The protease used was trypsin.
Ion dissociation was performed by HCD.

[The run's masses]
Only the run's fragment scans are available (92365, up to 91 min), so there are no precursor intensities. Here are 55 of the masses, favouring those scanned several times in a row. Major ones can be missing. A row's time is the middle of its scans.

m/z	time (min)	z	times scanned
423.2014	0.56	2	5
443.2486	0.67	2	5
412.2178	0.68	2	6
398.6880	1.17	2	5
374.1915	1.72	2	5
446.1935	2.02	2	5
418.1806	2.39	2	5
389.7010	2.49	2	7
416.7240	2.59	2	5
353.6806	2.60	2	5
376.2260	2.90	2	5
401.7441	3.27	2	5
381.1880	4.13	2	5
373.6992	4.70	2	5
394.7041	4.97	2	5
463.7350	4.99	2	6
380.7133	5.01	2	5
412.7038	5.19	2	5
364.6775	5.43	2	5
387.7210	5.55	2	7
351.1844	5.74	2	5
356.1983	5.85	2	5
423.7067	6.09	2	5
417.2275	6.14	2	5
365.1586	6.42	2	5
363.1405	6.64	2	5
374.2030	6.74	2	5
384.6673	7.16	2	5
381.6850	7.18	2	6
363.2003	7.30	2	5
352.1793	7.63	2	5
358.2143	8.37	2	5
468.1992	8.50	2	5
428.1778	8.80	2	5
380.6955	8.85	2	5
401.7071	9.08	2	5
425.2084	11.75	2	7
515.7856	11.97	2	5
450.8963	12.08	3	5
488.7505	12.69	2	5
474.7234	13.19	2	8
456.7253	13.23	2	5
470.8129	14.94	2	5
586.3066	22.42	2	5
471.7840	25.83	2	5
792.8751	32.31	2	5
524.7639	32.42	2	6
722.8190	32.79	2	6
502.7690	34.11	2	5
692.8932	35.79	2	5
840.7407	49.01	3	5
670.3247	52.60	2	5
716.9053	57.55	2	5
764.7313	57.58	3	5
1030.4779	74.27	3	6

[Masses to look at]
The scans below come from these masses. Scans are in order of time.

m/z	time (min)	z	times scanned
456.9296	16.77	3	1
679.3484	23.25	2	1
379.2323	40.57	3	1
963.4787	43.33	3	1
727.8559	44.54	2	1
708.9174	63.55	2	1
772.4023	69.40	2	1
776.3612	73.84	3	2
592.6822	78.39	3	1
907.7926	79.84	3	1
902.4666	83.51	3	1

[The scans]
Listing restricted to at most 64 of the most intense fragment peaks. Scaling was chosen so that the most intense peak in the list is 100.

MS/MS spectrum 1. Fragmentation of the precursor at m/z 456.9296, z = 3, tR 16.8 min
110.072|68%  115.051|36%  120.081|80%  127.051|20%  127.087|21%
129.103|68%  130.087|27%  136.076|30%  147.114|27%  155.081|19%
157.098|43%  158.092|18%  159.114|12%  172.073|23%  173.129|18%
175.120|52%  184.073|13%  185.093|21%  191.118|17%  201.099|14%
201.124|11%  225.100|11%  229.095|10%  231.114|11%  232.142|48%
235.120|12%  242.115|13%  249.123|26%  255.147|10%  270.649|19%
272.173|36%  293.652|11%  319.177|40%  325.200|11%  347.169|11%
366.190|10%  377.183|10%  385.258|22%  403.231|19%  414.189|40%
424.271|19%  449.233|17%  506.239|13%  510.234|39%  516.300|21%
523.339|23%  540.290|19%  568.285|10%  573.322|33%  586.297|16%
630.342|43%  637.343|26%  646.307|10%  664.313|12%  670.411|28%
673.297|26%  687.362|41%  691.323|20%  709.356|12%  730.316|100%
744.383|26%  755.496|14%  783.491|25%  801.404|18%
Peak assignments:
| m/z | ion |
|---|---|
| 147.114 | y1 |
| 449.233 | y4 |
| 586.297 | y5 |
| 293.652 | y5^2+ |
| 325.200 | b3 |
| 424.271 | b4 |
| 523.339 | b5 |
| 670.411 | b6 |
| 783.491 | b7 |
| 129.103 | y1-18 |
| 130.087 | y1-17 |
| 568.285 | y5-18 |
| 755.496 | a7 |
| 110.072 | H immonium |
| 120.081 | F immonium |
Call: RPAVVFLHSTNK
Match confidence: secure, 99%
Probable co-eluting peptide: SPGYYDGR (2+), giving y1 175.120, b2 185.093, y2 232.142, b3 242.115, y3 347.169, y4 510.234, y5 673.297, y6 730.316

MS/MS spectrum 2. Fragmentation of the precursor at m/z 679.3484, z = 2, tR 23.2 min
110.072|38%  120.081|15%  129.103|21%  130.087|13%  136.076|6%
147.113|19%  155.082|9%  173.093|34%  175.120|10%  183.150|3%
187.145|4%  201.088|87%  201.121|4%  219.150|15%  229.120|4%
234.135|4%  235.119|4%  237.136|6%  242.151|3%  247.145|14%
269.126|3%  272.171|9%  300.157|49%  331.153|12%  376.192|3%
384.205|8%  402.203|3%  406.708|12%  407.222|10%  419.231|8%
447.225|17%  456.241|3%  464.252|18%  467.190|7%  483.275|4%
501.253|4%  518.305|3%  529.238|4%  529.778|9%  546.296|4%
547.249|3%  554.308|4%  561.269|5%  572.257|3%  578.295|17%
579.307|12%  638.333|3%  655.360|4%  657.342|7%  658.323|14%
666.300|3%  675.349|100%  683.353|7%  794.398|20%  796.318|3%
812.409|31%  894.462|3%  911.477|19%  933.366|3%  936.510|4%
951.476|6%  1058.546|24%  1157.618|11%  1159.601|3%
Peak assignments:
| m/z | ion |
|---|---|
| 147.113 | y1 |
| 464.252 | y4 |
| 578.295 | y5 |
| 675.349 | y6 |
| 812.409 | y7 |
| 406.708 | y7^2+ |
| 911.477 | y8 |
| 456.241 | y8^2+ |
| 1058.546 | y9 |
| 529.778 | y9^2+ |
| 1157.618 | y10 |
| 579.307 | y10^2+ |
| 201.088 | b2 |
| 300.157 | b3 |
| 447.225 | b4 |
| 546.296 | b5 |
| 683.353 | b6 |
| 951.476 | b9 |
| 129.103 | y1-18 |
| 130.087 | y1-17 |
| 561.269 | y5-17 |
| 658.323 | y6-17 |
| 173.093 | a2 |
| 419.231 | a4 |
| 655.360 | a6 |
| 155.082 | int. GP |
| 219.150 | int. VF-28 |
| 229.120 | int. EV |
| 235.119 | int. HP |
| 237.136 | int. VH |
| 247.145 | int. VF |
| 269.126 | int. PNG |
| 384.205 | int. FVH |
| 483.275 | int. VFVH |
| 110.072 | H immonium |
| 120.081 | F immonium |
| 136.076 | Y immonium |
Call: AEVFVHPNGPYK
Match confidence: secure, 99%

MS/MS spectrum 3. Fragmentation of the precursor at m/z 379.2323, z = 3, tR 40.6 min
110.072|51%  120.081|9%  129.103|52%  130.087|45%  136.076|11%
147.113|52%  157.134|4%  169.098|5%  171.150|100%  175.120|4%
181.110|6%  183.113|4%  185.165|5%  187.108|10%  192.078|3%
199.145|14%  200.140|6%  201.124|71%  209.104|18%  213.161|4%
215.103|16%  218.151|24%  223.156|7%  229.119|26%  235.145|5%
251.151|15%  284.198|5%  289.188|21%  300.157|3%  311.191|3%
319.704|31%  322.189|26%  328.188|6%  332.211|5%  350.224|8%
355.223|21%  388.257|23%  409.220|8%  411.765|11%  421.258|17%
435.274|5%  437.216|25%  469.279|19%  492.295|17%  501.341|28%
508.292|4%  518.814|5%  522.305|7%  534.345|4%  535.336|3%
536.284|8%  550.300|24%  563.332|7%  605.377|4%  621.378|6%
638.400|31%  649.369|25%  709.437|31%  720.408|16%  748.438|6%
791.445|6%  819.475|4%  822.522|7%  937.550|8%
Peak assignments:
| m/z | ion |
|---|---|
| 147.113 | y1 |
| 218.151 | y2 |
| 289.188 | y3 |
| 388.257 | y4 |
| 501.341 | y5 |
| 638.400 | y6 |
| 319.704 | y6^2+ |
| 709.437 | y7 |
| 355.223 | y7^2+ |
| 822.522 | y8 |
| 411.765 | y8^2+ |
| 937.550 | y9 |
| 469.279 | y9^2+ |
| 518.814 | y10^2+ |
| 199.145 | b2 |
| 748.438 | b7 |
| 129.103 | y1-18 |
| 130.087 | y1-17 |
| 200.140 | y2-18 |
| 201.124 | y2-17 |
| 621.378 | y6-17 |
| 311.191 | y6-17^2+ |
| 171.150 | a2 |
| 181.110 | int. AH-28 |
| 185.165 | int. LV-28 |
| 187.108 | int. VD-28 |
| 209.104 | int. AH |
| 213.161 | int. LV |
| 215.103 | int. VD |
| 223.156 | int. HL-28 |
| 229.119 | int. DL |
| 251.151 | int. HL |
| 284.198 | int. LVA |
| 300.157 | int. DLA |
| 322.189 | int. LAH |
| 328.188 | int. VDL |
| 421.258 | int. AHLV |
| 435.274 | int. LAHL |
| 437.216 | int. DLAH |
| 110.072 | H immonium |
Call: VVDLAHLVAAK
Match confidence: secure, 99%

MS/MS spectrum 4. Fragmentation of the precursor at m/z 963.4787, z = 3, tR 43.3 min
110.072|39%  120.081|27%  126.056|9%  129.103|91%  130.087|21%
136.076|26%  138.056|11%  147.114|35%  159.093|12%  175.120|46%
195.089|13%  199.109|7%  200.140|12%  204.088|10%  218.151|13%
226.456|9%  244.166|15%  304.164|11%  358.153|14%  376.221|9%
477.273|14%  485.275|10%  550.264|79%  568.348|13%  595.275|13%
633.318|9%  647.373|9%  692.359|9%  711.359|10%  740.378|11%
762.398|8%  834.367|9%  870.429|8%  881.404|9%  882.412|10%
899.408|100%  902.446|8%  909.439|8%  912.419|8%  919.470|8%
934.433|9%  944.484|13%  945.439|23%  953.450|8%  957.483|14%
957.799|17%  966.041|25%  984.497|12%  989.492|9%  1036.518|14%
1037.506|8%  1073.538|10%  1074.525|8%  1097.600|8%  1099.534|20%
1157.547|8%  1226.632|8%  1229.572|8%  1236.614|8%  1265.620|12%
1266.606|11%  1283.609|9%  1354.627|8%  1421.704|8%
Peak assignments:
| m/z | ion |
|---|---|
| 147.114 | y1 |
| 218.151 | y2 |
| 376.221 | y4 |
| 477.273 | y5 |
| 647.373 | y7 |
| 762.398 | y8 |
| 1036.518 | y10 |
| 1265.620 | y12 |
| 633.318 | y12^2+ |
| 1421.704 | y14 |
| 711.359 | y14^2+ |
| 989.492 | y20^2+ |
| 1283.609 | b12 |
| 1354.627 | b13 |
| 129.103 | y1-18 |
| 130.087 | y1-17 |
| 200.140 | y2-18 |
| 199.109 | b2-17 |
| 957.483 | precursor-18^3+ |
| 957.799 | precursor-17^3+ |
| 110.072 | H immonium |
| 120.081 | F immonium |
Call: KSEGFNTFSLGDALGVTQHHDAVTGTAK
Match confidence: probable, 90%

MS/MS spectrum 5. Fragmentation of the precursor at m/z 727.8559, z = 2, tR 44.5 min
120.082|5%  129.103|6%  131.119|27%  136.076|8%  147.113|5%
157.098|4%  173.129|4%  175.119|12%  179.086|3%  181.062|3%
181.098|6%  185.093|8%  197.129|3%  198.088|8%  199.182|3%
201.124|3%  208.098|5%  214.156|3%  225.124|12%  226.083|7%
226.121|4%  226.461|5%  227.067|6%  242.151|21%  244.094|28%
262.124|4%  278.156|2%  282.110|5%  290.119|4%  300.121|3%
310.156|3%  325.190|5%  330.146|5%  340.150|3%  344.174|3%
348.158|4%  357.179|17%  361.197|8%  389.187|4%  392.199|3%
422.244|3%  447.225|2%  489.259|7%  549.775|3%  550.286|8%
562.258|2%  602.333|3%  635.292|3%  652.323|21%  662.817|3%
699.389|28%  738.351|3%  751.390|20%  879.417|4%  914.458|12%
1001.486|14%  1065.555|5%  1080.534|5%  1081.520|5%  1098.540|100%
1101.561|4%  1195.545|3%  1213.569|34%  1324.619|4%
Peak assignments:
| m/z | ion |
|---|---|
| 175.119 | y1 |
| 361.197 | y2 |
| 489.259 | y3 |
| 652.323 | y4 |
| 751.390 | y5 |
| 914.458 | y6 |
| 1001.486 | y7 |
| 1098.540 | y8 |
| 549.775 | y8^2+ |
| 1213.569 | y9 |
| 242.151 | b2 |
| 357.179 | b3 |
| 344.174 | y2-17 |
| 635.292 | y4-17 |
| 1080.534 | y8-18 |
| 1081.520 | y8-17 |
| 225.124 | b2-17 |
| 340.150 | b3-17 |
| 214.156 | a2 |
| 157.098 | int. PS-28 |
| 185.093 | int. PS |
| 244.094 | int. QD |
| 282.110 | int. DPS-18 |
| 300.121 | int. DPS |
| 330.146 | int. PSY-18 |
| 348.158 | int. PSY |
| 447.225 | int. PSYV |
| 738.351 | int. PSYVYQ |
| 136.076 | Y immonium |
Call: IQDPSYVYQWR
Match confidence: secure, 99%

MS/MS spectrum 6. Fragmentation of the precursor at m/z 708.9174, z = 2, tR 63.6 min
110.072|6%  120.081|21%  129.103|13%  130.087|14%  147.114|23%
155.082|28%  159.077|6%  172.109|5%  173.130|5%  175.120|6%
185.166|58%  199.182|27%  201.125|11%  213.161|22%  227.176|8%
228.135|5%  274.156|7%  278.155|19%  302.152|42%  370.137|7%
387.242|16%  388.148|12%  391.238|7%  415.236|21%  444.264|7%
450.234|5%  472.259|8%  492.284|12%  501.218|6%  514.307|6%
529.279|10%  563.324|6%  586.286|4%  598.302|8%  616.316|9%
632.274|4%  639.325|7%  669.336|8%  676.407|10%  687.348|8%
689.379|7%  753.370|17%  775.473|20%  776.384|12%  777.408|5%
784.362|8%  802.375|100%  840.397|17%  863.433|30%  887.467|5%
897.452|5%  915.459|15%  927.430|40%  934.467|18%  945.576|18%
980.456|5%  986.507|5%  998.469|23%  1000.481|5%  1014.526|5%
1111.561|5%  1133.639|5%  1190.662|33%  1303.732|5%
Peak assignments:
| m/z | ion |
|---|---|
| 175.120 | y1 |
| 450.234 | y4 |
| 563.324 | y5 |
| 676.407 | y6 |
| 775.473 | y7 |
| 945.576 | y9 |
| 1133.639 | y11 |
| 1190.662 | y12 |
| 1303.732 | y13 |
| 227.176 | b2 |
| 472.259 | b5 |
| 529.279 | b6 |
| 199.182 | a2 |
| 444.264 | a5 |
Call: ILGGMGIVILSTSR
Match confidence: secure, 99%
Probable co-eluting peptide: VLPGFLGGSADLASSNM[+15.9949]TLMK (3+), giving y1 147.114, b2 213.161, y2 278.155, y3 391.238, y4 492.284, b5 514.307, y5 639.325, y6 753.370, y7 840.397, y8 927.430, y9 998.469, b11 1014.526

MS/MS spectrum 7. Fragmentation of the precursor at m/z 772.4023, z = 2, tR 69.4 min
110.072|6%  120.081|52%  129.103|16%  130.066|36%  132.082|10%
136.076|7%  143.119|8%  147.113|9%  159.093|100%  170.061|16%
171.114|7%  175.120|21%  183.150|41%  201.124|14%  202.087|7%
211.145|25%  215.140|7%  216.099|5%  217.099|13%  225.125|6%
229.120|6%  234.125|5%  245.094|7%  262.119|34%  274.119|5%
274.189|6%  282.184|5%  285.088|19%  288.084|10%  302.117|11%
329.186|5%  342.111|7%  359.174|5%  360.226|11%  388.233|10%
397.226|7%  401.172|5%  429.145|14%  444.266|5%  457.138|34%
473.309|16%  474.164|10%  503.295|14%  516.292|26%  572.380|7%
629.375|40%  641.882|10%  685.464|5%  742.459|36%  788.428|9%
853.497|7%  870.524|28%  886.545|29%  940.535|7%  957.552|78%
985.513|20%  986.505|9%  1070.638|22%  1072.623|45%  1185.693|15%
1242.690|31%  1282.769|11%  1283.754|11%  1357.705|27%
Peak assignments:
| m/z | ion |
|---|---|
| 175.120 | y1 |
| 274.189 | y2 |
| 388.233 | y3 |
| 516.292 | y4 |
| 629.375 | y5 |
| 742.459 | y6 |
| 870.524 | y7 |
| 957.552 | y8 |
| 1070.638 | y9 |
| 1242.690 | y11 |
| 1357.705 | y12 |
| 302.117 | b2 |
| 474.164 | b4 |
| 853.497 | y7-17 |
| 940.535 | y8-17 |
| 274.119 | a2 |
| 201.124 | int. LS |
| 216.099 | int. SQ |
| 229.120 | int. DL |
| 288.084 | int. DGD |
| 329.186 | int. LSQ |
| 401.172 | int. DGDL |
| 159.093 | W immonium |
Call: WDGDLSQLLQNVR
Match confidence: probable, 90%

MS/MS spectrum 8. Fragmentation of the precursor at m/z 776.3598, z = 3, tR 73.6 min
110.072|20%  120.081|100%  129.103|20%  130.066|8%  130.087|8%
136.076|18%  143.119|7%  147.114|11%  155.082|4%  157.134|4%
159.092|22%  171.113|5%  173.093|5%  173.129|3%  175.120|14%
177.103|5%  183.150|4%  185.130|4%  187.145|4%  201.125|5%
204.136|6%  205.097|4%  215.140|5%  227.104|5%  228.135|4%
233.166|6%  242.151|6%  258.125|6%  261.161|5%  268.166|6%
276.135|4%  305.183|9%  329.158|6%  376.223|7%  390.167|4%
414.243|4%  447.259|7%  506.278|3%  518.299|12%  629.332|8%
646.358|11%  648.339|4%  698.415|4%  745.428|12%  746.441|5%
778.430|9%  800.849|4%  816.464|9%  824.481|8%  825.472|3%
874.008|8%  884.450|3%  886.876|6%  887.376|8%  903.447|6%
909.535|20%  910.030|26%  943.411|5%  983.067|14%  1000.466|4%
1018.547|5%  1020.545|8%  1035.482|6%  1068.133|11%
Peak assignments:
| m/z | ion |
|---|---|
| 175.120 | y1 |
| 506.278 | y4 |
| 903.447 | y8 |
| 886.876 | y15^2+ |
| 943.411 | y16^2+ |
| 1035.482 | y18^2+ |
| 258.125 | b2 |
| 329.158 | b3 |
| 1000.466 | y9-17 |
| 120.081 | F immonium |
| 159.092 | W immonium |
| 887.376 | y15^2+ M+1 |
Call: WAALIGDFNNWNPNADVMTR plus a sodium ion in place of a proton (+21.982 Da), site not determined
Match confidence: uncertain, 40%
Alternatives: none of these - uncertain, 60%

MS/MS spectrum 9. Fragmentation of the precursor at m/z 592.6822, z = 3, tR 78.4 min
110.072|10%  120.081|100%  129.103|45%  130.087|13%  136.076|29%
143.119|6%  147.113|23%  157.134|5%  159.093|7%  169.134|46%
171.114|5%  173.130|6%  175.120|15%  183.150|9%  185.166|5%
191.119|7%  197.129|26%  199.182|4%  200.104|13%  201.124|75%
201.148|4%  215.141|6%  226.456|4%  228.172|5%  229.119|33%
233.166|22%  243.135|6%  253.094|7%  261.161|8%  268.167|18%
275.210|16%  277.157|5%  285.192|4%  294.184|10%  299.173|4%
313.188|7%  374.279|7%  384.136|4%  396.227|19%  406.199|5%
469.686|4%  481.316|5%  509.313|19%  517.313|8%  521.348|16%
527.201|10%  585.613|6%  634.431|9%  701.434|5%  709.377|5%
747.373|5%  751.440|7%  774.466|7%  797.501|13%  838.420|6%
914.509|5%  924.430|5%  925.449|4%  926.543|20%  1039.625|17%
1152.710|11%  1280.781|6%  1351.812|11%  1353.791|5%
Peak assignments:
| m/z | ion |
|---|---|
| 147.113 | y1 |
| 275.210 | y2 |
| 374.279 | y3 |
| 521.348 | y4 |
| 634.431 | y5 |
| 797.501 | y6 |
| 926.543 | y7 |
| 1039.625 | y8 |
| 1152.710 | y9 |
| 1280.781 | y10 |
| 1351.812 | y11 |
| 774.466 | y13^2+ |
| 229.119 | b2 |
| 129.103 | y1-18 |
| 130.087 | y1-17 |
| 201.124 | a2 |
| 143.119 | int. VA-28 |
| 169.134 | int. PV-28 |
| 171.114 | int. VA |
| 197.129 | int. PV |
| 200.104 | int. AQ |
| 215.141 | int. LE-28 |
| 228.172 | int. VK |
| 233.166 | int. LF-28 |
| 243.135 | int. LE |
| 261.161 | int. LF |
| 268.167 | int. PVA |
| 277.157 | int. YL |
| 299.173 | int. VAQ |
| 313.188 | int. AQL |
| 396.227 | int. PVAQ |
| 406.199 | int. LEY |
| 509.313 | int. PVAQL |
| 120.081 | F immonium |
| 136.076 | Y immonium |
Call: VEPVAQLLEYLFVKK
Match confidence: secure, 99%

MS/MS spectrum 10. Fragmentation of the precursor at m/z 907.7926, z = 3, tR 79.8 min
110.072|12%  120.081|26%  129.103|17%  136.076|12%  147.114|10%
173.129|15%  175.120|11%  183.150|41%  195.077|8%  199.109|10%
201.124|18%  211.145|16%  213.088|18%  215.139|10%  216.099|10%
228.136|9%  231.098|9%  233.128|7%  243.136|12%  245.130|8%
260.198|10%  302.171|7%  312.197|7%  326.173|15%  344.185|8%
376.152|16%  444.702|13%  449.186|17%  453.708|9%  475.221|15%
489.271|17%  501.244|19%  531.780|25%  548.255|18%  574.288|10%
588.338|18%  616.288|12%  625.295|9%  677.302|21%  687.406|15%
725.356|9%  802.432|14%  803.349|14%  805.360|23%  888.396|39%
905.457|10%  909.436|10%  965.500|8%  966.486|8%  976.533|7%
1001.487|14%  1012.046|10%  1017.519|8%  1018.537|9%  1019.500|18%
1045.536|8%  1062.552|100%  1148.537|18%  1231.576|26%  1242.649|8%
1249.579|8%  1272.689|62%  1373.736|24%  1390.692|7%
Peak assignments:
| m/z | ion |
|---|---|
| 147.114 | y1 |
| 260.198 | y2 |
| 489.271 | y4 |
| 588.338 | y5 |
| 687.406 | y6 |
| 802.432 | y7 |
| 965.500 | y8 |
| 1062.552 | y9 |
| 531.780 | y9^2+ |
| 1272.689 | y11 |
| 1373.736 | y12 |
| 449.186 | b4 |
| 548.255 | b5 |
| 677.302 | b6 |
| 805.360 | b8 |
| 1019.500 | b10 |
| 1148.537 | b11 |
| 1249.579 | b12 |
| 129.103 | y1-18 |
| 1045.536 | y9-17 |
| 888.396 | b9-18 |
| 1001.487 | b10-18 |
| 1231.576 | b12-18 |
| 173.129 | int. TV-28 |
| 183.150 | int. PI-28 |
| 199.109 | int. TP |
| 201.124 | int. TV |
| 211.145 | int. PI |
| 213.088 | int. ET-18 |
| 215.139 | int. TL |
| 231.098 | int. ET |
| 243.136 | int. LE |
| 302.171 | int. TVT |
| 326.173 | int. TLE-18 |
| 344.185 | int. TLE |
| 376.152 | int. PYD |
| 475.221 | int. PYDV |
| 574.288 | int. PYDVV |
| 120.081 | F immonium |
| 136.076 | Y immonium |
Call: P[+15.9949]GFMVEGATLETVTPIPYDVVNDLK
Match confidence: uncertain, 55%
Alternatives: PGFM[+15.9949]VEGATLETVTPIPYDVVNDLK - uncertain, 45%

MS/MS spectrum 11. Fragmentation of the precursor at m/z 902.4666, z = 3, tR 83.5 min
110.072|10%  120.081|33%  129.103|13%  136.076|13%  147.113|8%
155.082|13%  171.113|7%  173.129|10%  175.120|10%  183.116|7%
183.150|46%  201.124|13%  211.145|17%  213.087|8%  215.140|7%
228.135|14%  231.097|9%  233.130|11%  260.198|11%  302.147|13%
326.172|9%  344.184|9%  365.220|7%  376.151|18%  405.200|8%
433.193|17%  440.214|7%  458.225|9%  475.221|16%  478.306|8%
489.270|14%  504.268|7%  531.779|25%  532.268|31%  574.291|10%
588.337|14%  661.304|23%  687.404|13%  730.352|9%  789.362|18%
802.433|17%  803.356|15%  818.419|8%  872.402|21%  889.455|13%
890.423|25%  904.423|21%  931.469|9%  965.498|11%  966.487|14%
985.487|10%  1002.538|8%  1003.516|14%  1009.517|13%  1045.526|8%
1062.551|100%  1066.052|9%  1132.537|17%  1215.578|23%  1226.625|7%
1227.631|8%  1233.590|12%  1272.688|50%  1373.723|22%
Peak assignments:
| m/z | ion |
|---|---|
| 147.113 | y1 |
| 260.198 | y2 |
| 489.270 | y4 |
| 588.337 | y5 |
| 687.404 | y6 |
| 802.433 | y7 |
| 965.498 | y8 |
| 1062.551 | y9 |
| 531.779 | y9^2+ |
| 1272.688 | y11 |
| 155.082 | b2 |
| 433.193 | b4 |
| 661.304 | b6 |
| 789.362 | b8 |
| 1132.537 | b11 |
| 1233.590 | b12 |
| 129.103 | y1-18 |
| 1045.526 | y9-17 |
| 872.402 | b9-18 |
| 985.487 | b10-18 |
| 1215.578 | b12-18 |
| 405.200 | a4 |
| 173.129 | int. TV-28 |
| 183.150 | int. PI-28 |
| 201.124 | int. TV |
| 211.145 | int. PI |
| 213.087 | int. ET-18 |
| 215.140 | int. TL |
| 231.097 | int. ET |
| 326.172 | int. TLE-18 |
| 344.184 | int. TLE |
| 376.151 | int. PYD |
| 475.221 | int. PYDV |
| 574.291 | int. PYDVV |
| 120.081 | F immonium |
| 136.076 | Y immonium |
Call: PGFMVEGATLETVTPIPYDVVNDLK
Match confidence: secure, 99%

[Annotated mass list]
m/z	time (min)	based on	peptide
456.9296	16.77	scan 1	RPAVVFLHSTNK
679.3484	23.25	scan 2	AEVFVHPNGPYK
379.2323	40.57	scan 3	VVDLAHLVAAK
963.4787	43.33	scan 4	KSEGFNTFSLGDALGVTQHHDAVTGTAK
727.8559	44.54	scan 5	IQDPSYVYQWR
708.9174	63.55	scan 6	ILGGMGIVILSTSR
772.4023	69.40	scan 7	WDGDLSQLLQNVR
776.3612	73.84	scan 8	WAALIGDFNNWNPNADVMTR and a sodium ion in place of a proton (+21.982 Da), position not fixed by the fragments (only a guess)
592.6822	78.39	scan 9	VEPVAQLLEYLFVKK
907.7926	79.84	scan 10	P[+15.9949]GFMVEGATLETVTPIPYDVVNDLK (site uncertain)
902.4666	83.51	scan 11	PGFMVEGATLETVTPIPYDVVNDLK